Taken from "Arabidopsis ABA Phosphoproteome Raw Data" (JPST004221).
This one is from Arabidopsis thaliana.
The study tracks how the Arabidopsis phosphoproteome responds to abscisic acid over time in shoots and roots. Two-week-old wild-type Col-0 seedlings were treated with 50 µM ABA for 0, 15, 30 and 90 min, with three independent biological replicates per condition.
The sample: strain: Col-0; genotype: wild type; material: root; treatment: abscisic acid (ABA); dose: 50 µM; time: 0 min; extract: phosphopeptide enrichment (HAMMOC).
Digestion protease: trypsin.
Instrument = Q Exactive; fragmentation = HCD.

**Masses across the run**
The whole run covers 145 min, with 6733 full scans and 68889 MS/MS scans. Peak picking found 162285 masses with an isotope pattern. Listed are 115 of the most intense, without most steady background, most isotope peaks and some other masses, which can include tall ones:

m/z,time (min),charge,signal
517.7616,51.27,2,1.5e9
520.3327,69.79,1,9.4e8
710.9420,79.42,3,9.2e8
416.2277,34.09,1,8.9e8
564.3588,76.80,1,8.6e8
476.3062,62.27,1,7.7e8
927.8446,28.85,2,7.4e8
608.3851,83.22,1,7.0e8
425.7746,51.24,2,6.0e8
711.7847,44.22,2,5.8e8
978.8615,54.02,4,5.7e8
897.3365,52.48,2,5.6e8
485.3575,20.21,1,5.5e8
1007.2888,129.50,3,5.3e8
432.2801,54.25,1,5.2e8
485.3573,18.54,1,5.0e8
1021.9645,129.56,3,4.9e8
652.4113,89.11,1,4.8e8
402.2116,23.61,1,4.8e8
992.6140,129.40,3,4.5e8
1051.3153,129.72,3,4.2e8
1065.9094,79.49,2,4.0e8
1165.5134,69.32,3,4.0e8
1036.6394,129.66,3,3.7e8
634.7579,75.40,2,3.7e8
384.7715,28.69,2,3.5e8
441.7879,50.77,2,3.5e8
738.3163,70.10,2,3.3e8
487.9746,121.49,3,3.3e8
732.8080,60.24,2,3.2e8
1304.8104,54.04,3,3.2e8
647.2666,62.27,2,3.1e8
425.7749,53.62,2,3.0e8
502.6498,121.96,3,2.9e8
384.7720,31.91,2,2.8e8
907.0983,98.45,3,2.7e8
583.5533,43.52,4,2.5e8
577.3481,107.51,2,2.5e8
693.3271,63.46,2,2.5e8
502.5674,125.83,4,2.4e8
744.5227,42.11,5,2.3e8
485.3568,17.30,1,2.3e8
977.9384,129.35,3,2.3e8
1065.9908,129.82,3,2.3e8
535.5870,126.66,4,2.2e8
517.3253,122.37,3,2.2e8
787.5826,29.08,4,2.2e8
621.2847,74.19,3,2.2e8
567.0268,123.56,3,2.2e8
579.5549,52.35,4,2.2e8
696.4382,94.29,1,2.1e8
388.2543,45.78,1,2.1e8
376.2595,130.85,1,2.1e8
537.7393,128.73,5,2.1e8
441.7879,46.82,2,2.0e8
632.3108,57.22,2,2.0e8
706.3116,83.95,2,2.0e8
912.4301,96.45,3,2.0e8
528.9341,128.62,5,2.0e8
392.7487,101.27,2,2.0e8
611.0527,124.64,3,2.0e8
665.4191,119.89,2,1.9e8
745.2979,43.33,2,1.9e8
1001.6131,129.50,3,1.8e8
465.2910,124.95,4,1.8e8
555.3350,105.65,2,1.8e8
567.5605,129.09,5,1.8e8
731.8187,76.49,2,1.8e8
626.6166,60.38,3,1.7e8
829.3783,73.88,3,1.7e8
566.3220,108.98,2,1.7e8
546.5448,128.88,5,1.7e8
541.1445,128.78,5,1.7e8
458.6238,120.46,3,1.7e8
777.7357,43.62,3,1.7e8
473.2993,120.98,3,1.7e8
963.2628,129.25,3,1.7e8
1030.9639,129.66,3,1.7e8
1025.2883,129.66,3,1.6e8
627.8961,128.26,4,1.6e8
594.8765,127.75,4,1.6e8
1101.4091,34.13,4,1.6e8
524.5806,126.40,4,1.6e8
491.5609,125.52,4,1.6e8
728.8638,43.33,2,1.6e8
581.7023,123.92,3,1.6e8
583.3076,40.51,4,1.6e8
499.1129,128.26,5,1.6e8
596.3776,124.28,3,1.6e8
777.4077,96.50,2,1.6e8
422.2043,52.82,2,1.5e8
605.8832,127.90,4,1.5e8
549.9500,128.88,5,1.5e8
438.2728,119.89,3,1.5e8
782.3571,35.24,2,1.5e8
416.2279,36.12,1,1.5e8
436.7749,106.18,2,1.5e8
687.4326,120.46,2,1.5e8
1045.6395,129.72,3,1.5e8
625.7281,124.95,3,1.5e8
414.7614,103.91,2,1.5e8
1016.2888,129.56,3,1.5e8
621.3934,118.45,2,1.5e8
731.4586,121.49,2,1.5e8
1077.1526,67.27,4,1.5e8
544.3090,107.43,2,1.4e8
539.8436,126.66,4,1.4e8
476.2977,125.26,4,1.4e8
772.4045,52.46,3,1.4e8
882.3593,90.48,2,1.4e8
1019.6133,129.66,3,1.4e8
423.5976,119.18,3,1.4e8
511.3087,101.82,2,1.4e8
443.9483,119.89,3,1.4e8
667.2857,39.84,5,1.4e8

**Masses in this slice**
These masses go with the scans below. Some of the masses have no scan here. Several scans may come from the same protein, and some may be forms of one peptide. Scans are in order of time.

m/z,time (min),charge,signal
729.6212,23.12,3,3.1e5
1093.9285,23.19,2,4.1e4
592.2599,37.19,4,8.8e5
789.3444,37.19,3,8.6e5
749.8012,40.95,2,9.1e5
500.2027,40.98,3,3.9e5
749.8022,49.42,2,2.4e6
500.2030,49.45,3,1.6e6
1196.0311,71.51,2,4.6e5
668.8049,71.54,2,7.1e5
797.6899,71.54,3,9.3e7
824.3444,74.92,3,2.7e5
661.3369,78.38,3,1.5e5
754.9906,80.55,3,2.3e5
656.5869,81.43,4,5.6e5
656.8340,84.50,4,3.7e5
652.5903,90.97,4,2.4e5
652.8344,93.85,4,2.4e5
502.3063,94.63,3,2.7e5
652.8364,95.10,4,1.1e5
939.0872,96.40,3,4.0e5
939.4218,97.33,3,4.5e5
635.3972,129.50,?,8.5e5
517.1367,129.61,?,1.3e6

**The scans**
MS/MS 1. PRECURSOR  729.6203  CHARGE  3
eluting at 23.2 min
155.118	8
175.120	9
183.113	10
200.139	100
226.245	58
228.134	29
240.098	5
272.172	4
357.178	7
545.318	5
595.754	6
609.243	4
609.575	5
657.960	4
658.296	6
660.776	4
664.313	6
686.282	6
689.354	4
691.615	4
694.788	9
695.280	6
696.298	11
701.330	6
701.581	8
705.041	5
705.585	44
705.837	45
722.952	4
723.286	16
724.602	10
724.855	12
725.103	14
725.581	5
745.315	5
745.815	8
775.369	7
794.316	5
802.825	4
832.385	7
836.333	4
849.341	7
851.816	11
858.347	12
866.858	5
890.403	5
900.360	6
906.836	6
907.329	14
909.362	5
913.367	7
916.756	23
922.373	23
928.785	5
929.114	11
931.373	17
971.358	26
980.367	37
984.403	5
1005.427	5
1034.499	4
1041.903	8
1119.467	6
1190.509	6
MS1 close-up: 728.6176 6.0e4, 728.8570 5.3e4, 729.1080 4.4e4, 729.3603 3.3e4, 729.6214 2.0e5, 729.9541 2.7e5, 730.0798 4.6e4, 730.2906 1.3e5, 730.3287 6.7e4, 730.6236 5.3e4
Annotated peaks:
y1 +R: 175.12
y4 +QNK: 545.32
y6 +DD: 775.37
y7 +D: 890.40
y8 +D: 1005.43
y9 +N: 1119.47
y10 +A: 1190.51
y10^2: 595.75
y14^2: 851.82
y16^2 +EQ: 980.37
b2 +NI: 228.13
b3 +E: 357.18
y12-98^2: 694.79
y13-98^2: 745.32
y14-98^2: 802.83
y15-98^2: 866.86
y15-18^2: 906.84
y15-17^2: 907.33
y16-98^2: 931.37
y16-18^2: 971.36
a2: 200.14
y13-98^2 M+1: 745.82
Sequences that fit: {"NIEQDTS(ph)EANDDDDQNKR": "good", "NIEQDT(ph)SEANDDDDQNKR": "speculative"}

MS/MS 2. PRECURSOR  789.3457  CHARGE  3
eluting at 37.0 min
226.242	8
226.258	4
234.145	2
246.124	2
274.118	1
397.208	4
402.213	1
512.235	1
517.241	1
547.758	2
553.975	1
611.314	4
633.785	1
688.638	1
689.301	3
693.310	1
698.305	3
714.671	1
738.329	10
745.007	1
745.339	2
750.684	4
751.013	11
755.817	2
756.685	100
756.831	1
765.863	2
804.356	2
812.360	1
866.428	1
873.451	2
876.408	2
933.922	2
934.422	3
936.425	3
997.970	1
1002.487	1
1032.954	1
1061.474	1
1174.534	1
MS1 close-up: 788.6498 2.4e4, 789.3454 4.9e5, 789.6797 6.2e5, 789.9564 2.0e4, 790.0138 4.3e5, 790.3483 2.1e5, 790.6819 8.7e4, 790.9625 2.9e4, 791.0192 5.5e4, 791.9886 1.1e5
Annotated peaks:
y2 +SK: 234.15
y3 +Y: 397.21
y4 +D: 512.24
y6 +PE: 738.33
y7 +K: 866.43
y9^2 +NN: 547.76
y11^2 +GD: 633.79
y12^2 +E: 698.31
y13^2 +D: 755.82
y14^2 +L: 812.36
y15^2 +K: 876.41
y16^2 +D: 933.92
y17^2 +K: 997.97
y18^3 +F: 714.67
y12-18^2: 689.30
b3-98: 274.12
b4-98: 402.21
b5-98: 517.24
b8-98: 873.45
b9-98: 1002.49
b11-98: 1174.53
b14-98^2: 765.86
b17-98^2: 936.43
b19-98^2: 1061.47
prec-98^3: 756.69
y16^2 M+1: 934.42
Sequences that fit: {"GS(ph)FKDKLDEGDNNKPEDYSK": "firm"}

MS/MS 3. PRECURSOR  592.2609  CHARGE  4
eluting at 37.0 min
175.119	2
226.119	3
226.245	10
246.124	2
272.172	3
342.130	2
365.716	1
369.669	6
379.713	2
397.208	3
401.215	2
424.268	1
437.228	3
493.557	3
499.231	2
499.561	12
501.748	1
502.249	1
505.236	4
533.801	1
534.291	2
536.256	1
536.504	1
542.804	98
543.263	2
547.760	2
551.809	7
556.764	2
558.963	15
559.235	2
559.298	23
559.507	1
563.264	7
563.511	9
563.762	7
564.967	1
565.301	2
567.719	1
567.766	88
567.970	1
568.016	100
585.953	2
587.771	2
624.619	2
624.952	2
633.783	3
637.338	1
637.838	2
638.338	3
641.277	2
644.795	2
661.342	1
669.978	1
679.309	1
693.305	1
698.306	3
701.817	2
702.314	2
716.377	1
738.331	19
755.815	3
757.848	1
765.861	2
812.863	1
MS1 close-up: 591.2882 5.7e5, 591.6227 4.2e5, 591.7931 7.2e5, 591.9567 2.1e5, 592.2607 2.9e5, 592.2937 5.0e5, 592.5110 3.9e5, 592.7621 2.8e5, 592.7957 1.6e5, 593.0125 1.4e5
The same neutral mass as scan 2, at another charge and at about the same time. Shared peaks include scan 2's y3, y6, y9^2, y11^2, y12^2 and y13^2.
Annotated peaks:
y3 +YSK: 397.21
y5 +ED: 641.28
y6 +P: 738.33
y6^2: 369.67
y9^2 +NNK: 547.76
y11^2 +GD: 633.78
y12^2 +E: 698.31
y13^2 +D: 755.82
y18^4: 536.26
b7-98^2: 379.71
b8-98^2: 437.23
b9-98^2: 501.75
b11-98^2: 587.77
b12-98^2: 644.80
b13-98^2: 701.82
b14-98^2: 765.86
prec-98^4: 567.77
internal PED: 342.13
b9-98^2 M+1: 502.25
y18^4 M+1: 536.50
prec-98^4 M+1: 568.02
b13-98^2 M+1: 702.31
Sequences that fit: {"GS(ph)FKDKLDEGDNNKPEDYSK": "good"}

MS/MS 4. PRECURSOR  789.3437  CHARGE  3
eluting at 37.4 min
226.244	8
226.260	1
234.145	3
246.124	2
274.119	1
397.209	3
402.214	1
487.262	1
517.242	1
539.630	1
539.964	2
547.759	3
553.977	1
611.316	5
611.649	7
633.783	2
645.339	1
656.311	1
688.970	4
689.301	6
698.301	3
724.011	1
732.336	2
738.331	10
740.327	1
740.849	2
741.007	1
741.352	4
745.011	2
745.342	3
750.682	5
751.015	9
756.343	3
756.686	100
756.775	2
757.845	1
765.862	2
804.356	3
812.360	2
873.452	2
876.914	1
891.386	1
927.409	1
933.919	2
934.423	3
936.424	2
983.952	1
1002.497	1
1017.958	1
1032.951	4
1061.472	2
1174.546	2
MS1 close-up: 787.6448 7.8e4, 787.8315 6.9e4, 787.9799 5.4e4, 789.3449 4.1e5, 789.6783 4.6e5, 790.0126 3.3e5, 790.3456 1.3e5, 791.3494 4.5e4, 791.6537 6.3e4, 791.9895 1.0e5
The same neutral mass as scan 3, at another charge and at about the same time. Recurring here: that scan's y3, y6, y9^2, y11^2 and y12^2.
Annotated peaks:
y2 +SK: 234.15
y3 +Y: 397.21
y6 +PED: 738.33
y9^2 +NNK: 547.76
y11^2 +GD: 633.78
y12^2 +E: 698.30
y14^2 +LD: 812.36
y16^2 +DK: 933.92
y12-18^2: 689.30
b3-98: 274.12
b4-98: 402.21
b5-98: 517.24
b6-98: 645.34
b8-98: 873.45
b9-98: 1002.50
b11-98: 1174.55
b14-98^2: 765.86
b17-98^2: 936.42
b18-98^2: 1017.96
b19-98^2: 1061.47
prec-98^3: 756.69
y16^2 M+1: 934.42
Sequences that fit: {"GS(ph)FKDKLDEGDNNKPEDYSK": "firm"}

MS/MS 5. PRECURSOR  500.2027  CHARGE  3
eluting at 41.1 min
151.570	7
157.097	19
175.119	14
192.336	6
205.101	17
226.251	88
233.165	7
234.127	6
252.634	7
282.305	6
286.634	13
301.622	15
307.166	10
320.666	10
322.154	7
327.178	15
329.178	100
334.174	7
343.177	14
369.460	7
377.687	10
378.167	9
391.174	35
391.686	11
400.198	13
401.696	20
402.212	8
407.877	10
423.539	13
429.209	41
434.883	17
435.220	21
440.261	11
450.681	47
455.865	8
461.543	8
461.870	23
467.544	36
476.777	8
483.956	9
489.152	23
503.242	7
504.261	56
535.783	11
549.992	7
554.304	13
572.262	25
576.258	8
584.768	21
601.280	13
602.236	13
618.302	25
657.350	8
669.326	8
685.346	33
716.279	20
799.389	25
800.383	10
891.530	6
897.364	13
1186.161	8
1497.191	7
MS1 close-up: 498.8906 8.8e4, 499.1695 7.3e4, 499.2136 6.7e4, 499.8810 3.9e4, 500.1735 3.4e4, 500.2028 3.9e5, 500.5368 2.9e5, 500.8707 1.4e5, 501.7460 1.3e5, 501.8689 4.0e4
Annotated peaks:
y1 +R: 175.12
y2 +M(ox): 322.15
y3 +S(ph): 489.15
y4 +I: 602.24
y4^2: 301.62
y5 +N: 716.28
b4: 503.24
b7 +S(ph)LN: 897.36
y3-98: 391.17
y4-98: 504.26
y4-98^2: 252.63
y5-98: 618.30
y9-98^2: 584.77
b5-98: 572.26
b5-98^2: 286.63
b6-98: 685.35
b6-98^2: 343.18
b7-98: 799.39
b7-98^2: 400.20
a2: 205.10
prec-98^3: 467.54
Sequences that fit: {"TMRNS(ph)LNIS(ph)M(ox)R": "firm"}

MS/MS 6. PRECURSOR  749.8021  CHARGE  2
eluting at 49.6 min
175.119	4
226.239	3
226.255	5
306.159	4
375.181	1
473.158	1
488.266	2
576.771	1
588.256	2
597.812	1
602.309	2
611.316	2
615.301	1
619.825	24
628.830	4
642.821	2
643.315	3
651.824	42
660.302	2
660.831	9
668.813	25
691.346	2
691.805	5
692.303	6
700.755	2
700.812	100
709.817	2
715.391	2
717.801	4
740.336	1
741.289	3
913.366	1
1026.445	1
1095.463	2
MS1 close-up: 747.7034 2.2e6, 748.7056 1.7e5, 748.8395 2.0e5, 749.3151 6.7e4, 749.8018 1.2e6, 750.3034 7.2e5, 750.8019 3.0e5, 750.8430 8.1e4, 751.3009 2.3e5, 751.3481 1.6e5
Annotated peaks:
y1 +R: 175.12
y2 +M: 306.16
y3 +S(ph): 473.16
b7: 913.37
b8 +I: 1026.45
y3-98: 375.18
y4-98: 488.27
y5-98: 602.31
y6-98: 715.39
y9-98^2: 576.77
b5-98: 588.26
b9-98: 1095.46
prec-98^2: 700.81
prec-64^2: 717.80
prec-17^2: 741.29
Sequences that fit: {"TM(ox)RNS(ph)LNIS(ph)MR": "good", "T(ph)M(ox)RNSLNIS(ph)MR": "speculative"}

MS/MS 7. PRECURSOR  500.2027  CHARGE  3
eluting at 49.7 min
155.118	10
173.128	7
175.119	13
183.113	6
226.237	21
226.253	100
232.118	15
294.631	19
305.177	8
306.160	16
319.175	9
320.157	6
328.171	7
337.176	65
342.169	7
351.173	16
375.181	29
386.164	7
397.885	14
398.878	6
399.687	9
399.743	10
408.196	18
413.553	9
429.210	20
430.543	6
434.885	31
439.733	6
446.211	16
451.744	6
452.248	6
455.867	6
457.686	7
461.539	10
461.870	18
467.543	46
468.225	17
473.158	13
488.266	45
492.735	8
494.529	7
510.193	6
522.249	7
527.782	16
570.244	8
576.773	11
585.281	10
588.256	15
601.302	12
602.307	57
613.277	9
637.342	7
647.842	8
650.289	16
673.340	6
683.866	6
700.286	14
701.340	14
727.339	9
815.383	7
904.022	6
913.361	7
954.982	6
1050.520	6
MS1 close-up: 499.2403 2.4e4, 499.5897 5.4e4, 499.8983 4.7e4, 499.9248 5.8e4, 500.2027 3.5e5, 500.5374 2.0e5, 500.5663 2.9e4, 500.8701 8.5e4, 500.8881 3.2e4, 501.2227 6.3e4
Same neutral mass as scan 6, in a different charge state and at about the same time. Recurring here: scan 6's b7, y1, y2 and y3.
Annotated peaks:
y1 +R: 175.12
y2 +M: 306.16
y3 +S(ph): 473.16
y5 +NI: 700.29
b7: 913.36
y3-98: 375.18
y4-98: 488.27
y5-98: 602.31
y9-98^2: 576.77
y10-98^2: 650.29
b5-98: 588.26
b5-98^2: 294.63
b6-98: 701.34
b6-98^2: 351.17
b7-98: 815.38
b7-98^2: 408.20
prec-98^3: 467.54
prec-17^3: 494.53
Sequences that fit: {"TM(ox)RNS(ph)LNIS(ph)MR": "firm"}

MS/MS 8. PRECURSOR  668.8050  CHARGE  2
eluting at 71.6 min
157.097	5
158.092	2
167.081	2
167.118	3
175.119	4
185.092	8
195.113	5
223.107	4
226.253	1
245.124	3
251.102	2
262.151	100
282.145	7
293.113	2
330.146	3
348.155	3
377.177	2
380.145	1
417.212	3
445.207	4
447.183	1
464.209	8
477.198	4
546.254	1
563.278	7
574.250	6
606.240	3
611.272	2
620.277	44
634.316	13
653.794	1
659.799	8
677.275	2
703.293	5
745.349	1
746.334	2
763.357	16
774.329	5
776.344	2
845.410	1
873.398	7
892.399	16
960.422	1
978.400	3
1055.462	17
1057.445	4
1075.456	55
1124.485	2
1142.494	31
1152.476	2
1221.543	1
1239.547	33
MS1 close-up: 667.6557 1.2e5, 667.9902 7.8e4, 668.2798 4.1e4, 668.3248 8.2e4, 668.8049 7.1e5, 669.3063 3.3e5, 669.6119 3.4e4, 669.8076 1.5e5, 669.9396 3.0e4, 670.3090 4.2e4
Annotated peaks:
y1 +R: 175.12
y2 +S: 262.15
y3 +D: 377.18
y4 +S: 464.21
y5 +V: 563.28
y6 +A: 634.32
y7 +E: 763.36
y8 +E: 892.40
y9 +Y: 1055.46
y10 +S: 1142.49
y11 +P: 1239.55
y11^2: 620.28
b2 +PP: 195.11
b3 +S: 282.15
b4 +Y: 445.21
b5 +E: 574.25
b6 +E: 703.29
b7 +A: 774.33
b8 +V: 873.40
b9 +S: 960.42
b10 +D: 1075.46
y1-17: 158.09
y2-17: 245.12
y4-17: 447.18
y5-17: 546.25
y7-18: 745.35
y7-17: 746.33
y10-18: 1124.49
y11-18: 1221.54
y11-18^2: 611.27
b10-18: 1057.45
a2: 167.12
a4: 417.21
prec-18^2: 659.80
internal PS-28: 157.10
internal PS-18: 167.08
internal PS: 185.09
internal SY-28: 223.11
internal SY: 251.10
internal YE: 293.11
internal PSY-18: 330.15
internal PSY: 348.16
internal SYE: 380.15
internal PSYE: 477.20
internal PSYEE: 606.24
internal PSYEEA: 677.28
Sequences that fit: {"PPSYEEAVSDSR": "firm"}

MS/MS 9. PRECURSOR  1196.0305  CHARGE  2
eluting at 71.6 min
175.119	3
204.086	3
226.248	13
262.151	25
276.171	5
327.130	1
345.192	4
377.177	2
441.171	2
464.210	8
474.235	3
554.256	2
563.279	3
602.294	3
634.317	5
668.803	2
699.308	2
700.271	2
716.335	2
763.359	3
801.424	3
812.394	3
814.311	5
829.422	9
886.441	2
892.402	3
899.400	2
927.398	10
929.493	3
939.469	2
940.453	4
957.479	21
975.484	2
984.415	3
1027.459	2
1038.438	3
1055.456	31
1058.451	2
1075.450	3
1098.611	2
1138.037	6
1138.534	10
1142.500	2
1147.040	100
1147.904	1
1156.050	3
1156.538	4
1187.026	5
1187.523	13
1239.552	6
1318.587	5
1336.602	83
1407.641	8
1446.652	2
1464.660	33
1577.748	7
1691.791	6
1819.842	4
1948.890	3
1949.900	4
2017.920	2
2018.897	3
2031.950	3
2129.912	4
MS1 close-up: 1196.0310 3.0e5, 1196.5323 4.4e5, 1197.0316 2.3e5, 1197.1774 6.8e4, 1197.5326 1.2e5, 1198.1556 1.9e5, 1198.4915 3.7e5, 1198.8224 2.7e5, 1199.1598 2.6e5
Against scan 8, the neutral mass is about 1054.45 Da heavier. The two peak together, so the shorter may have broken off the longer in the ion source. Shared peaks include that scan's y3, y4, y5, y6, y7, y8, y10 and y11. Moved by the same mass: scan 8's b3 to 1336.60 (b12 here), b10 to 2129.91 (b19 here).
Annotated peaks:
y1 +R: 175.12
y2 +S: 262.15
y3 +D: 377.18
y4 +S: 464.21
y5 +V: 563.28
y6 +A: 634.32
y7 +E: 763.36
y8 +E: 892.40
y10 +SY: 1142.50
y11 +P: 1239.55
y13 +AP: 1407.64
y14 +G: 1464.66
y15 +I: 1577.75
y16 +N: 1691.79
y17 +Q: 1819.84
y18 +E: 1948.89
y19^2 +S(ph): 1058.45
b2 +KF: 276.17
b5 +S(ph)EQ: 700.27
b6 +N: 814.31
b7 +I: 927.40
b8 +G: 984.42
b9 +A: 1055.46
b12 +PPS: 1336.60
b12^2: 668.80
b19: 2129.91
y14-18: 1446.65
y19-98: 2017.92
b3-98: 345.19
b4-98: 474.24
b5-98: 602.29
b6-98: 716.34
b7-98: 829.42
b8-98: 886.44
b9-98: 957.48
b9-17: 1038.44
b12-18: 1318.59
a7: 899.40
a9: 1027.46
prec-98^2: 1147.04
prec-18^2: 1187.03
prec-17^2: 1187.52
y18 M+1: 1949.90
Sequences that fit: {"KFS(ph)EQNIGAPPSYEEAVSDSR": "firm"}

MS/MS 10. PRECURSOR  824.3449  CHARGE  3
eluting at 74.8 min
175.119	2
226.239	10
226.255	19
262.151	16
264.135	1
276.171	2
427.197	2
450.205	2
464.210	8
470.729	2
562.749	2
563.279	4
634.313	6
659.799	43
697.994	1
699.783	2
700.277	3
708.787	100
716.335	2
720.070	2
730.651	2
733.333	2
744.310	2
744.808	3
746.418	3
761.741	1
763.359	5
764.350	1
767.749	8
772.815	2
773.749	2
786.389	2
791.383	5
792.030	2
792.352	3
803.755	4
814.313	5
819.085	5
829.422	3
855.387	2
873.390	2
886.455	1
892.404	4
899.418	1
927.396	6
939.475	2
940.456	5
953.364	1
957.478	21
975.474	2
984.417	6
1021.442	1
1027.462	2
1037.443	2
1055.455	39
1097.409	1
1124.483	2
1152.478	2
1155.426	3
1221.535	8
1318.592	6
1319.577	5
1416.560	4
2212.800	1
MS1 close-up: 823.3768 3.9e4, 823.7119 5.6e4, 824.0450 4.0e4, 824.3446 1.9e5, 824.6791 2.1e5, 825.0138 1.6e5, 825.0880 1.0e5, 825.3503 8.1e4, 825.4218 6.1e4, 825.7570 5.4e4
Relative to scan 9, this peptide measures about 79.97 Da heavier. Shared peaks include that scan's b9, y1, y2, y4, y5, y6, y7 and y8. Shifted by that mass, divided by the ion's charge: scan 9's b12 to 1416.56, b12^2 to 708.79.
Annotated peaks:
y1 +R: 175.12
y2 +S: 262.15
y4 +SD: 464.21
y5 +V: 563.28
y6 +A: 634.31
y7 +E: 763.36
y8 +E: 892.40
y13^2: 744.31
y14^2 +G: 772.82
b2 +KF: 276.17
b5 +S(ph)EQ: 700.28
b6 +N: 814.31
b7 +I: 927.40
b8 +G: 984.42
b9 +A: 1055.46
b12 +PPS(ph): 1416.56
b12^2: 708.79
y10-98: 1124.48
y10-98^2: 562.75
y11-98: 1221.54
b6-98: 716.34
b7-98: 829.42
b9-98: 957.48
b9-18: 1037.44
b12-98: 1318.59
b12-98^2: 659.80
b12-18^2: 699.78
a9: 1027.46
y13^2 M+1: 744.81
Sequences that fit: {"KFS(ph)EQNIGAPPS(ph)YEEAVSDSR": "firm"}

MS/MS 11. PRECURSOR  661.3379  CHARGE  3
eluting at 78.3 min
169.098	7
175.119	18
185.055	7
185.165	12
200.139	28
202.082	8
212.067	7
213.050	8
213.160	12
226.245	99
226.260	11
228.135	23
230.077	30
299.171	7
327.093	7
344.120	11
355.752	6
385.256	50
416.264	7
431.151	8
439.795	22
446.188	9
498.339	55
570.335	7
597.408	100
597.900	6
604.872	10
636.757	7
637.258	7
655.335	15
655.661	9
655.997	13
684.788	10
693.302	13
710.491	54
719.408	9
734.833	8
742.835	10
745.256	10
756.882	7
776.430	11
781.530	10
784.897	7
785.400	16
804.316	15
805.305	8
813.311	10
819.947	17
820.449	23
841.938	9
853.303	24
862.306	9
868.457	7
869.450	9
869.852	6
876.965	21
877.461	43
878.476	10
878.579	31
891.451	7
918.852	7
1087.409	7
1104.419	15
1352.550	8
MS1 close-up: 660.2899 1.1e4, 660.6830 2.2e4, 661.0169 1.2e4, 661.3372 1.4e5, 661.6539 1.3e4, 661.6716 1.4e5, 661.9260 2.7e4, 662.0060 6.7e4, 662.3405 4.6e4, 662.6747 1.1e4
Annotated peaks:
y1 +R: 175.12
y3 +PL: 385.26
y4 +I: 498.34
y5 +V: 597.41
y6 +L: 710.49
y6^2: 355.75
y7 +A: 781.53
y8 +P: 878.58
y8^2: 439.80
y11^2 +SKD: 604.87
y13^2 +NN(deam): 719.41
y14^2 +N: 776.43
y15^2 +S: 819.95
y16^2 +N: 876.97
b2 +DN: 230.08
b3 +N: 344.12
b4 +S: 431.15
b10: 1104.42
b12^2 +PA: 636.76
b13^2 +L: 693.30
b14^2 +V: 742.84
y16-17^2: 868.46
b2-18: 212.07
b2-17: 213.05
b3-17: 327.09
b13-17^2: 684.79
a2: 202.08
prec-18^3: 655.34
prec-17^3: 655.66
internal PA: 169.10
internal LV-28: 185.17
internal LV: 213.16
internal N(deam)SKD: 446.19
b12^2 M+1: 637.26
prec-17^3 M+1: 656.00
y15^2 M+1: 820.45
y16^2 M+1: 877.46
Sequences that fit: {"DNNSNNN(deam)SKDPALVIPLR": "tentative", "DNNSNN(deam)NSKDPALVIPLR": "tentative"}

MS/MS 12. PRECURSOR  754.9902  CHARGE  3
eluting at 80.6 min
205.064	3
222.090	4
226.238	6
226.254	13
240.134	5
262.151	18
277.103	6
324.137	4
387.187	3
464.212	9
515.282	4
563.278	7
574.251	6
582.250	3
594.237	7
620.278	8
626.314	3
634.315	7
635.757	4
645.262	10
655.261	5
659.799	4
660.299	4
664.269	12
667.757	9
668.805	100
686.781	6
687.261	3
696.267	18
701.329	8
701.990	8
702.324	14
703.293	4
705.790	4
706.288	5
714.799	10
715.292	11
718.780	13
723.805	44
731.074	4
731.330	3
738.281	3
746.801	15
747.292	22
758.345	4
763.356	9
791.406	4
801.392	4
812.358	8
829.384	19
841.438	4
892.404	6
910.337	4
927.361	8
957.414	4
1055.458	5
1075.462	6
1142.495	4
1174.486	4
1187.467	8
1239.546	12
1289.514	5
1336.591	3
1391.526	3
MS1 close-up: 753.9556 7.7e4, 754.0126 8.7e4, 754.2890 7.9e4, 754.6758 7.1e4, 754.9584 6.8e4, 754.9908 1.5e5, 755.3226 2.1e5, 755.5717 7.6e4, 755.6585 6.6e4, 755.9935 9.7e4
Relative to scan 9, the neutral mass is about 128.10 Da lighter. Shared peaks include that scan's y2, y4, y5, y6, y7, y8, y10 and y11. Moved by the same mass: scan 9's b9 to 927.36 (b8 here), y14 to 1336.59 (y12 here).
Annotated peaks:
y2 +SR: 262.15
y4 +SD: 464.21
y5 +V: 563.28
y6 +A: 634.32
y7 +E: 763.36
y8 +E: 892.40
y9 +Y: 1055.46
y10 +S: 1142.50
y11 +P: 1239.55
y11^2: 620.28
y12 +P: 1336.59
y12^2: 668.81
b8: 927.36
y12-18^2: 659.80
b6-98: 701.33
b7-98: 758.35
b8-98: 829.38
b8-17: 910.34
internal EAVS: 387.19
internal PPSYE: 574.25
internal PPSYEE: 703.29
y12-18^2 M+1: 660.30
Sequences that fit: {"FS(ph)EQNIGAPPSYEEAVSDSR": "firm"}

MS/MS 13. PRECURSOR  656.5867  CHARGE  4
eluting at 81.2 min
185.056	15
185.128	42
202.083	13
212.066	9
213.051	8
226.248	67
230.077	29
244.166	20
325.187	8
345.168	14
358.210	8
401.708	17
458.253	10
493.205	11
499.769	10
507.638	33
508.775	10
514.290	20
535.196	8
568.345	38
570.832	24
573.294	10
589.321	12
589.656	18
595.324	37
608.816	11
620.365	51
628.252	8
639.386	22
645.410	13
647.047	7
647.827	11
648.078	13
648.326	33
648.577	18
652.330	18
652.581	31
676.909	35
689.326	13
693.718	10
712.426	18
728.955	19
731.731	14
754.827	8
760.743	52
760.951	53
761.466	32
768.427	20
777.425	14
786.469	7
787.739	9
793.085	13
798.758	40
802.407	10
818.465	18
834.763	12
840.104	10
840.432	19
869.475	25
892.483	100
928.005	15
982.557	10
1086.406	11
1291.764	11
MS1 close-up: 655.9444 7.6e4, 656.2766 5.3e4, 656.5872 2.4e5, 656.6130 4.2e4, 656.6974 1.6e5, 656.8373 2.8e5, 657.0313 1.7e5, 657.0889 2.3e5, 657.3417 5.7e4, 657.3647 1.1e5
Annotated peaks:
y8^2: 514.29
y9^2 +I: 570.83
y10^2 +V: 620.37
y11^2 +L: 676.91
y12^2 +A: 712.43
y13^2 +P: 760.95
y13^3: 507.64
y14^2 +D: 818.47
y18^3: 693.72
y19^3 +N: 731.73
y20^3 +S: 760.74
y21^3 +N: 798.76
b2 +DN: 230.08
y13-64^2: 728.96
y14-64^2: 786.47
b2-18: 212.07
b2-17: 213.05
b10-17: 1086.41
a2: 202.08
prec-17^4: 652.33
prec-17^4 M+1: 652.58
Sequences that fit: {"DNNSNNNSKDPALVIPLREPIM(ox)R": "firm"}
Likely co-fragmented peptide: IAPEEHPVLLTEAPLNPK, 3+, precursor 656.70. Ions: b2 185.13, y2 244.17, y3 358.21, y5 568.35, y6 639.39, y7 768.43, y8 869.48, y9 982.56, y12 1291.76

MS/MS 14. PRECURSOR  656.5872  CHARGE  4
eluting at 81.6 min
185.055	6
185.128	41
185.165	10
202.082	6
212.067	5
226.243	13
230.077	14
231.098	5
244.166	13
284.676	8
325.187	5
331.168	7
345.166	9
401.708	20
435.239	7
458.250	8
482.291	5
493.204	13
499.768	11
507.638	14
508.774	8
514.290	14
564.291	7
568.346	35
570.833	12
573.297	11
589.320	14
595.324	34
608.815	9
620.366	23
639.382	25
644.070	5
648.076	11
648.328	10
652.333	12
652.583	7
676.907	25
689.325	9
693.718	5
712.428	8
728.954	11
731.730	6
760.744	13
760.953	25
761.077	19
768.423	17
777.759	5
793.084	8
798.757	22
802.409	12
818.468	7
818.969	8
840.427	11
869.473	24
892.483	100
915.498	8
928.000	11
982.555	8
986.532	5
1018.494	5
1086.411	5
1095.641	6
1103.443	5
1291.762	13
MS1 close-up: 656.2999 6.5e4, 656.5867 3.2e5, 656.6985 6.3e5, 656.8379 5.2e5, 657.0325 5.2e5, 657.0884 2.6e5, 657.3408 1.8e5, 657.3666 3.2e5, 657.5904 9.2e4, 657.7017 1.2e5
Same precursor as scan 13 and at about the same time. The peaks in common include scan 13's y12^2, y13^2, y13^3, y14^2, y18^3, y19^3, y20^3 and y21^3.
Annotated peaks:
y3 +IM(ox)R: 435.24
y5^2 +EP: 331.17
y8^2 +PLR: 514.29
y9^2 +I: 570.83
y10^2 +V: 620.37
y11^2 +L: 676.91
y12^2 +A: 712.43
y13^2 +P: 760.95
y13^3: 507.64
y14^2 +D: 818.47
y18^3: 693.72
y19^3 +N: 731.73
y20^3 +S: 760.74
y21^3 +N: 798.76
b2 +DN: 230.08
b10: 1103.44
y8-64^2: 482.29
y13-64^2: 728.95
b2-18: 212.07
b10-17: 1086.41
a2: 202.08
prec-17^4: 652.33
prec-17^4 M+1: 652.58
y20^3 M+1: 761.08
y14^2 M+1: 818.97
Sequences that fit: {"DNNSNNNSKDPALVIPLREPIM(ox)R": "firm"}
Likely co-fragmented peptide: IAPEEHPVLLTEAPLNPK, 3+, precursor 656.70. Ions: b2 185.13, y2 244.17, y5 568.35, y6 639.38, y7 768.42, y8 869.47, y9 982.56, b9 986.53, y10 1095.64, y12 1291.76

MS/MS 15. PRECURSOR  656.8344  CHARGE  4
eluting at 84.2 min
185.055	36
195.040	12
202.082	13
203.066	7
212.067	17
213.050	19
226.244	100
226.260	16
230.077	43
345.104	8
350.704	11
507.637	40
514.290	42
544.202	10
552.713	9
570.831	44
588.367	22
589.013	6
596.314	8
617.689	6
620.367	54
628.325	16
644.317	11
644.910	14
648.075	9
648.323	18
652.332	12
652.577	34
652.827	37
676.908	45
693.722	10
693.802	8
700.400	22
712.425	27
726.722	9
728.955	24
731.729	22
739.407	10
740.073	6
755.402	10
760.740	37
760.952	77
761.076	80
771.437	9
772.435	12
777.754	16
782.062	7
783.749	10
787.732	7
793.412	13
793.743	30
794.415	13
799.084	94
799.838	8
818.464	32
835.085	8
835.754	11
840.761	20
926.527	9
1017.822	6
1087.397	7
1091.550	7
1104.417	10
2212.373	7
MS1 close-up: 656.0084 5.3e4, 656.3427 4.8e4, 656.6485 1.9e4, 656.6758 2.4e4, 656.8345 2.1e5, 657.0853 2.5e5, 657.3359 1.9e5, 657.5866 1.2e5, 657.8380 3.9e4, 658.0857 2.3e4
Against scan 14, this peptide measures about 0.99 Da heavier. Recurring here: scan 14's y11^2, y12^2, y13^2, y13^3, y14^2, y18^3, y19^3 and y20^3. Moved by the same mass, divided by the ion's charge: scan 14's b10 to 1104.42, y21^3 to 799.08.
Annotated peaks:
y8^2: 514.29
y9^2 +I: 570.83
y10^2 +V: 620.37
y11^2 +L: 676.91
y12^2 +A: 712.43
y13^2 +P: 760.95
y13^3: 507.64
y14^2 +D: 818.46
y16^3 +SK: 617.69
y18^3 +NN: 693.72
y19^3 +N: 731.73
y20^3 +S: 760.74
y21^3 +N(deam): 799.08
b2 +DN: 230.08
b3 +N(deam): 345.10
b10: 1104.42
b10^2: 552.71
y10-64^2: 588.37
y11-64^2: 644.91
y13-64^2: 728.96
b2-18: 212.07
b2-17: 213.05
b10-17: 1087.40
b10-17^2: 544.20
a2: 202.08
prec-18^4: 652.33
prec-17^4: 652.58
internal N(deam)S-18: 185.06
internal N(deam)S: 203.07
prec-17^4 M+1: 652.83
y20^3 M+1: 761.08
Sequences that fit: {"DNN(deam)SNNNSKDPALVIPLREPIM(ox)R": "fair", "DNNSN(deam)NNSKDPALVIPLREPIM(ox)R": "speculative", "DNNSNNN(deam)SKDPALVIPLREPIM(ox)R": "speculative", "DNNSNN(deam)NSKDPALVIPLREPIM(ox)R": "speculative"}

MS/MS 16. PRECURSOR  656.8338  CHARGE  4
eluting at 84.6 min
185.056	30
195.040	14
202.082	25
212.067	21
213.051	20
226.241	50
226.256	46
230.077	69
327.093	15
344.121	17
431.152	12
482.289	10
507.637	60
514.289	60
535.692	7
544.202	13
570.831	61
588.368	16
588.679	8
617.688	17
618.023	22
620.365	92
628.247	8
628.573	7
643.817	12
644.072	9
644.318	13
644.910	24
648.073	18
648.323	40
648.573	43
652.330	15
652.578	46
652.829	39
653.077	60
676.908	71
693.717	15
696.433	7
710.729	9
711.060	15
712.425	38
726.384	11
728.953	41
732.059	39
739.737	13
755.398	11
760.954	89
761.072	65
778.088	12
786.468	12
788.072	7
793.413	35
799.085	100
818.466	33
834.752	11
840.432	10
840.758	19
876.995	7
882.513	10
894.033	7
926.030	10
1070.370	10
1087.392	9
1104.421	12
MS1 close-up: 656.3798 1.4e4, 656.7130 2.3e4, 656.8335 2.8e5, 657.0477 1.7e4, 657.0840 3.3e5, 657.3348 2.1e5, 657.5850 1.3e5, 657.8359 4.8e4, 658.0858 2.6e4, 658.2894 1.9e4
Annotated peaks:
y8^2: 514.29
y9^2 +I: 570.83
y10^2 +V: 620.37
y11^2 +L: 676.91
y12^2 +A: 712.43
y13^2 +P: 760.95
y13^3: 507.64
y14^2 +D: 818.47
y15^2 +K: 882.51
y15^3: 588.68
y16^2 +S: 926.03
y16^3: 617.69
y18^3 +NN: 693.72
y19^3 +N(deam): 732.06
y20^3 +S: 761.07
y21^3 +N: 799.09
b2 +DN: 230.08
b3 +N: 344.12
b4 +S: 431.15
b10: 1104.42
y8-64^2: 482.29
y10-64^2: 588.37
y11-64^2: 644.91
y13-64^2: 728.95
y14-64^2: 786.47
y16-64^2: 894.03
b2-18: 212.07
b2-17: 213.05
b3-17: 327.09
b10-17: 1087.39
b10-17^2: 544.20
b12-17^2: 628.25
a2: 202.08
prec-18^4: 652.33
prec-17^4: 652.58
y16^3 M+1: 618.02
prec-17^4 M+1: 652.83
prec-17^4 M+2: 653.08
Sequences that fit: {"DNNSN(deam)NNSKDPALVIPLREPIM(ox)R": "speculative", "DNNSNN(deam)NSKDPALVIPLREPIM(ox)R": "speculative", "DNNSNNN(deam)SKDPALVIPLREPIM(ox)R": "speculative"}

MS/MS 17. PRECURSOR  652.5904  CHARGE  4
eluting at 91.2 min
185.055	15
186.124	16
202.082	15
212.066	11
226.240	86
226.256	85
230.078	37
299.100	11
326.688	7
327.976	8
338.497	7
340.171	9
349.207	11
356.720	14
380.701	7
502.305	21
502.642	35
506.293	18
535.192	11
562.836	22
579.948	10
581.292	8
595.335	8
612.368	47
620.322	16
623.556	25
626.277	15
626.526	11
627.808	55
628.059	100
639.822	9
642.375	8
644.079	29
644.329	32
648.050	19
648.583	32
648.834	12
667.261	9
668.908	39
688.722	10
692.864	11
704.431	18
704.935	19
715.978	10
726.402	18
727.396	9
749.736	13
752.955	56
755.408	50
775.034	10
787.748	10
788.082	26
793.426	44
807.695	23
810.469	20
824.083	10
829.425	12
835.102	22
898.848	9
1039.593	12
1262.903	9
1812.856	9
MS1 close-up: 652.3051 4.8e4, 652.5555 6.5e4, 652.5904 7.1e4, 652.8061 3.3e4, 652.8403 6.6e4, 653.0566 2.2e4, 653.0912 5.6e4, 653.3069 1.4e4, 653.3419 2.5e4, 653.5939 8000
Against scan 13, the neutral mass is about 15.99 Da lighter. Recurring here: scan 13's b2. Moved by the same mass, divided by the ion's charge: that scan's y8^2 to 506.29, y9^2 to 562.84, y10^2 to 612.37, y11^2 to 668.91, y12^2 to 704.43.
Annotated peaks:
y8^2: 506.29
y9^2 +I: 562.84
y10^2 +V: 612.37
y11^2 +L: 668.91
y12^2 +A: 704.43
y13^2 +P: 752.96
y13^3: 502.31
y14^2 +D: 810.47
y19^3: 726.40
y20^3 +S: 755.41
y21^3 +N: 793.43
b2 +DN: 230.08
b2-18: 212.07
a2: 202.08
y13^3 M+1: 502.64
y12^2 M+1: 704.94
Sequences that fit: {"DNNSNNNSKDPALVIPLREPIMR": "good"}

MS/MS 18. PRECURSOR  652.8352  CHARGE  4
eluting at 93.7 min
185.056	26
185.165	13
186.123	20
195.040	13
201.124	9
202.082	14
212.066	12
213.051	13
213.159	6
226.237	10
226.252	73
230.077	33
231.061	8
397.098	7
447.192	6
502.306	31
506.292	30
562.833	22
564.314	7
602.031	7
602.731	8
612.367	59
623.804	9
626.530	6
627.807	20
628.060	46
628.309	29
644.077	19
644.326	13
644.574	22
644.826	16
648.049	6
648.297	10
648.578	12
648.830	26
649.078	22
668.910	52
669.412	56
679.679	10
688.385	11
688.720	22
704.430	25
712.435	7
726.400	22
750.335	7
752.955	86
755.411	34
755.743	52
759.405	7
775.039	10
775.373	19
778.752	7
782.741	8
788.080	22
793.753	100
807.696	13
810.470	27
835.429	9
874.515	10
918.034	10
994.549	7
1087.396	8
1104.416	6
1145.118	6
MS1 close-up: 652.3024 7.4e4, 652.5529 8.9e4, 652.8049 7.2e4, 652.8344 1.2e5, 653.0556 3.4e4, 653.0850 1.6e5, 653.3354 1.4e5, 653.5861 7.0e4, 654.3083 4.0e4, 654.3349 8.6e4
Annotated peaks:
y8^2: 506.29
y9^2 +I: 562.83
y10^2 +V: 612.37
y11^2 +L: 668.91
y12^2 +A: 704.43
y13^2 +P: 752.96
y13^3: 502.31
y14^2 +D: 810.47
y15^2 +K: 874.52
y16^2 +S: 918.03
y18^3 +NN: 688.39
y19^3 +N: 726.40
y20^3 +S: 755.41
y21^3 +N(deam): 793.75
b2 +DN: 230.08
b10: 1104.42
y5-17: 628.31
y8-17: 994.55
b2-18: 212.07
b2-17: 213.05
b10-17: 1087.40
a2: 202.08
prec-17^4: 648.58
internal LV-28: 185.17
internal LV: 213.16
prec-17^4 M+1: 648.83
prec-17^4 M+2: 649.08
y11^2 M+1: 669.41
y18^3 M+1: 688.72
y20^3 M+1: 755.74
Sequences that fit: {"DNN(deam)SNNNSKDPALVIPLREPIMR": "speculative", "DNNSN(deam)NNSKDPALVIPLREPIMR": "speculative", "DNNSNN(deam)NSKDPALVIPLREPIMR": "speculative", "DNNSNNN(deam)SKDPALVIPLREPIMR": "speculative"}

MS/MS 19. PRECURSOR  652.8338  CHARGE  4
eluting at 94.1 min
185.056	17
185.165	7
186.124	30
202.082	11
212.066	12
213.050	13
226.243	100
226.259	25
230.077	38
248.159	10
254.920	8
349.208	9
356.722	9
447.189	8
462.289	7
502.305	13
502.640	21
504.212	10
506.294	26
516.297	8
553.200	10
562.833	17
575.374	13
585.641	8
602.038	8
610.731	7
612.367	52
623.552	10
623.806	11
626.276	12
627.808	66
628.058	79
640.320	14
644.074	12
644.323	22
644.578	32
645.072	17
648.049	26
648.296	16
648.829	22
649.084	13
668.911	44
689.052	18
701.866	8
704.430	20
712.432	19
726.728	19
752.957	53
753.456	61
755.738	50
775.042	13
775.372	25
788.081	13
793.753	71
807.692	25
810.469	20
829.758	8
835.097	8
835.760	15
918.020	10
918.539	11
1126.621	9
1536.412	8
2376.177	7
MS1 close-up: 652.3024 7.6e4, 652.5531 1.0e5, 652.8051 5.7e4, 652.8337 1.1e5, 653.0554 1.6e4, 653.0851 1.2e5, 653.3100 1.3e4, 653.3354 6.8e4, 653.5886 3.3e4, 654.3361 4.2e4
Annotated peaks:
y4: 516.30
y8^2: 506.29
y9^2 +I: 562.83
y10^2 +V: 612.37
y11^2 +L: 668.91
y12^2 +A: 704.43
y13^2 +P: 752.96
y13^3: 502.31
y14^2 +D: 810.47
y21^3: 793.75
b2 +DN: 230.08
b2-18: 212.07
b2-17: 213.05
a2: 202.08
y13^3 M+1: 502.64
y13^2 M+1: 753.46
Sequences that fit: {"DNN(deam)SNNNSKDPALVIPLREPIMR": "speculative", "DNNSN(deam)NNSKDPALVIPLREPIMR": "speculative", "DNNSNNN(deam)SKDPALVIPLREPIMR": "speculative", "DNNSNN(deam)NSKDPALVIPLREPIMR": "speculative"}

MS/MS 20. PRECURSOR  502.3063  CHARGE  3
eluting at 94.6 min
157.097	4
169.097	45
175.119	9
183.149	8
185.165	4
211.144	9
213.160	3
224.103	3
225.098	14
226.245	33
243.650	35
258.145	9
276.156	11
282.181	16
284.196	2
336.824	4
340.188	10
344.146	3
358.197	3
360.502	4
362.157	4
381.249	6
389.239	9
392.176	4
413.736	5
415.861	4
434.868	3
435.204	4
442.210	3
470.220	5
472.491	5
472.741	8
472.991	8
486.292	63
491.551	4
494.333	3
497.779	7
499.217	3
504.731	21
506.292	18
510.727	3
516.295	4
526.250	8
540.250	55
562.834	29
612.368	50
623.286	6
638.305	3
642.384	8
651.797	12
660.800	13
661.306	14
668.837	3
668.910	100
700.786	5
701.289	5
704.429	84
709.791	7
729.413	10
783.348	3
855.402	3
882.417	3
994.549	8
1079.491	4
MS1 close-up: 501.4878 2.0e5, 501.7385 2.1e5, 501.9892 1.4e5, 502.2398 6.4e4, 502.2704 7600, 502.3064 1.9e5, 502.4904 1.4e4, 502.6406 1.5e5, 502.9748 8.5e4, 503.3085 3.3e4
Against scan 17, this peptide measures about 1102.44 Da lighter. Shared peaks include scan 17's y8^2, y9^2, y10^2, y11^2 and y12^2.
Annotated peaks:
y1 +R: 175.12
y4 +PIM: 516.30
y8^2: 506.29
y9^2 +I: 562.83
y10^2 +V: 612.37
y11^2 +L: 668.91
y12^2 +A: 704.43
b2 +PA: 169.10
b3 +L: 282.18
b4 +V: 381.25
b5 +I: 494.33
y8-17: 994.55
y8-17^2: 497.78
internal IP-28: 183.15
internal LV-28: 185.17
internal IP: 211.14
internal LV: 213.16
internal ALV: 284.20
internal EPI: 340.19
Sequences that fit: {"PALVIPLREPIMR": "firm"}

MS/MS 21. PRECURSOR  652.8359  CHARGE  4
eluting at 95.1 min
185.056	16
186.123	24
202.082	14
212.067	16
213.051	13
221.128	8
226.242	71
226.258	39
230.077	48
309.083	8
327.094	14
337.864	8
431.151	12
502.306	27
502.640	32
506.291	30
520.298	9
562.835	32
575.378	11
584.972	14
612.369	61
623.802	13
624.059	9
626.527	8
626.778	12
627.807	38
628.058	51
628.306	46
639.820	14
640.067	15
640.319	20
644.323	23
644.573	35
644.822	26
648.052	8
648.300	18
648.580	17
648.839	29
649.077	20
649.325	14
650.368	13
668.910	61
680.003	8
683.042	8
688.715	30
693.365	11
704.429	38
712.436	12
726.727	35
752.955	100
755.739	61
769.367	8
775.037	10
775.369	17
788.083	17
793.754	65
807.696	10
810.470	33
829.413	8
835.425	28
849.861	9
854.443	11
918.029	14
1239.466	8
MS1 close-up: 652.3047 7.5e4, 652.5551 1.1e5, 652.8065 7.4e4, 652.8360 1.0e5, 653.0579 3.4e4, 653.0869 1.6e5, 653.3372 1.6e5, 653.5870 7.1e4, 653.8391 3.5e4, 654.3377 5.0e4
Annotated peaks:
y8^2: 506.29
y8^3: 337.86
y9^2 +I: 562.84
y10^2 +V: 612.37
y11^2 +L: 668.91
y12^2 +A: 704.43
y13^2 +P: 752.96
y13^3: 502.31
y14^2 +D: 810.47
y16^2 +SK: 918.03
y18^3 +NN(deam): 688.72
y19^3 +N: 726.73
y20^3 +S: 755.74
y21^3 +N: 793.75
b2 +DN: 230.08
b4 +NS: 431.15
y5-17: 628.31
b2-18: 212.07
b2-17: 213.05
b3-17: 327.09
a2: 202.08
prec-17^4: 648.58
y13^3 M+1: 502.64
Sequences that fit: {"DNNSNNN(deam)SKDPALVIPLREPIMR": "speculative", "DNNSN(deam)NNSKDPALVIPLREPIMR": "speculative", "DNNSNN(deam)NSKDPALVIPLREPIMR": "speculative", "DNNSNNNSKDPALVIPLREPIMR picked at isotope +1": "speculative"}

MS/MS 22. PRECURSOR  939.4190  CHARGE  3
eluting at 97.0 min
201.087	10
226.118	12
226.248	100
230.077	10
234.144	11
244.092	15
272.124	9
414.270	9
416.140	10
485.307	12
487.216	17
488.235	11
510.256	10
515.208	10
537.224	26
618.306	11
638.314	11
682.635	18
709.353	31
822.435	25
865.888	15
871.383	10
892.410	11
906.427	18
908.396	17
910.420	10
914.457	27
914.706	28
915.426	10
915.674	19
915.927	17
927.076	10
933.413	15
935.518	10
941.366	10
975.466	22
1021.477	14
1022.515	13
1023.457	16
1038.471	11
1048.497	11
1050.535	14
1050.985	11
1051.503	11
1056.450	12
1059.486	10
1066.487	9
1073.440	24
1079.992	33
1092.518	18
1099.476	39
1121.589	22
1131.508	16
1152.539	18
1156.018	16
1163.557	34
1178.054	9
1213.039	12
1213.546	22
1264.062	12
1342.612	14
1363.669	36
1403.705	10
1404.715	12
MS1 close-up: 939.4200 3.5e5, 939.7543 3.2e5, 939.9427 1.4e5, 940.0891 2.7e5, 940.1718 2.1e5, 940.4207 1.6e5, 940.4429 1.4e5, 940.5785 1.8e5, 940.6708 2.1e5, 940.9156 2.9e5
Annotated peaks:
y2 +SK: 234.14
y4 +EF: 510.26
y5 +Q: 638.31
y6 +A: 709.35
y7 +I: 822.44
y8 +I: 935.52
y9 +D: 1050.54
y10 +A: 1121.59
y13 +PNA: 1403.71
y20^2: 1099.48
y21^2 +L: 1156.02
y22^2 +N: 1213.04
b6: 618.31
b9 +SSN: 906.43
b3-18: 272.12
b5-18: 487.22
prec-17^3: 933.41
y22^2 M+1: 1213.55
y13 M+1: 1404.72
Sequences that fit: {"TSTTNLSSNSDHS(ph)PNAADIIAQEFSK picked at isotope +1": "tentative", "TSTTNLSS(ph)NSDHSPNAADIIAQEFSK picked at isotope +1": "speculative", "TSTTNLS(ph)SNSDHSPNAADIIAQEFSK picked at isotope +1": "speculative", "TSTTNLSSNS(ph)DHSPNAADIIAQEFSK picked at isotope +1": "speculative"}

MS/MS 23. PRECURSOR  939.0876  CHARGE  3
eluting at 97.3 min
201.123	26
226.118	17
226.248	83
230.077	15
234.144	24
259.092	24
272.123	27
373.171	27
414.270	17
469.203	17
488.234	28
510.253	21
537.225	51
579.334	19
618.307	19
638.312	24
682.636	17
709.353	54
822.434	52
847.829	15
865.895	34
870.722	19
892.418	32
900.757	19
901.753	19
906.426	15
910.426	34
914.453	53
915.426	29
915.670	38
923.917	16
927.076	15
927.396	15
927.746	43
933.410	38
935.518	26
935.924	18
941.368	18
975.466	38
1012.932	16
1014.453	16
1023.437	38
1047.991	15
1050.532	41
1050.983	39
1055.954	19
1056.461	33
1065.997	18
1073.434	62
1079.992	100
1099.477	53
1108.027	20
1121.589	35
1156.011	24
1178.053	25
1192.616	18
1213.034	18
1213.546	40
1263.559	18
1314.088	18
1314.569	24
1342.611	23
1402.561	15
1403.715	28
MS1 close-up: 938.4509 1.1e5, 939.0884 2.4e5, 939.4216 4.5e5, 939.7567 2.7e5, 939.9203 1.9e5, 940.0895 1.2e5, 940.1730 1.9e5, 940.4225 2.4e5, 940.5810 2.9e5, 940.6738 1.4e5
Annotated peaks:
y2 +SK: 234.14
y4 +EF: 510.25
y5 +Q: 638.31
y6 +A: 709.35
y7 +I: 822.43
y8 +I: 935.52
y10 +AD: 1121.59
y11 +A: 1192.62
y13 +PN: 1403.72
y19^2: 1055.95
y20^2 +S: 1099.48
y21^2 +L: 1156.01
y22^2 +N: 1213.03
y23^2 +T: 1263.56
y24^2 +T: 1314.09
b6: 618.31
b16^2: 847.83
b3-18: 272.12
b4-18: 373.17
prec-17^3: 933.41
internal PNAAD: 469.20
y19^2 M+1: 1056.46
y22^2 M+1: 1213.55
Sequences that fit: {"TSTTNLSSNSDHS(ph)PNAADIIAQEFSK": "tentative", "TSTTNLSS(ph)NSDHSPNAADIIAQEFSK": "speculative", "TSTTNLSSNS(ph)DHSPNAADIIAQEFSK": "speculative"}

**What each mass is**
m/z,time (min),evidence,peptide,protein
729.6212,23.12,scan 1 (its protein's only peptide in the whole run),NIEQDTS(ph)EANDDDDQNKR (site uncertain),RING1B (rests on one peptide)
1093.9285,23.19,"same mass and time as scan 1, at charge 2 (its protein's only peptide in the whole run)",NIEQDTS(ph)EANDDDDQNKR (site uncertain),RING1B (rests on one peptide)
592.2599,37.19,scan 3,GS(ph)FKDKLDEGDNNKPEDYSK,CPK5
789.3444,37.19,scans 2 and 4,GS(ph)FKDKLDEGDNNKPEDYSK,CPK5
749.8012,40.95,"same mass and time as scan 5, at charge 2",TMRNS(ph)LNIS(ph)M(ox)R,CPK5
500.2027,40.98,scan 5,TMRNS(ph)LNIS(ph)M(ox)R,CPK5
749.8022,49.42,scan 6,TM(ox)RNS(ph)LNIS(ph)MR (site uncertain),CPK5
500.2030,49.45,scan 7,TM(ox)RNS(ph)LNIS(ph)MR,CPK5
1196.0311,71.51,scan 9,KFS(ph)EQNIGAPPSYEEAVSDSR,EPSIN2
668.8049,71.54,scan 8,PPSYEEAVSDSR,EPSIN2
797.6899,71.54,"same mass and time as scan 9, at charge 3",KFS(ph)EQNIGAPPSYEEAVSDSR,EPSIN2
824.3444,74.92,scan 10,KFS(ph)EQNIGAPPS(ph)YEEAVSDSR,EPSIN2
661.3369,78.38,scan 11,DNNSNNN(deam)SKDPALVIPLR (site uncertain),CPK5
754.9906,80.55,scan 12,FS(ph)EQNIGAPPSYEEAVSDSR,EPSIN2
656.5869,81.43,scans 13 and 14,DNNSNNNSKDPALVIPLREPIM(ox)R,CPK5
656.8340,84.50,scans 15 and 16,DNN(deam)SNNNSKDPALVIPLREPIM(ox)R (site uncertain),CPK5
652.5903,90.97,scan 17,DNNSNNNSKDPALVIPLREPIMR,CPK5
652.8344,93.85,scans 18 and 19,DNN(deam)SNNNSKDPALVIPLREPIMR (site uncertain),CPK5
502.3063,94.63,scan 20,PALVIPLREPIMR,CPK5
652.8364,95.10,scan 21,DNNSNNN(deam)SKDPALVIPLREPIMR (modification uncertain),CPK5
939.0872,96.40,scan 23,TSTTNLSSNSDHS(ph)PNAADIIAQEFSK (site uncertain),CPK5
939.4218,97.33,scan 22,TSTTNLSSNSDHS(ph)PNAADIIAQEFSK picked at isotope +1 (site uncertain),CPK5
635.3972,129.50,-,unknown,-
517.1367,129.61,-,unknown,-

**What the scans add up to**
- Scans 2, 3, 4, 5, 6, 7, 11, 13, 14, 15, 16, 17, 18, 19, 20, 21, 22 and 23: 6 peptides of Calcium-dependent protein kinase 5 (CPK5, Q38871). These scans cover residues 7-75 and 544-554 of its 556 residues.
- Scans 8, 9, 10 and 12: 3 peptides of Clathrin interactor EPSIN 2 (EPSIN2, Q67YI9). These scans cover residues 280-300 of its 895 residues.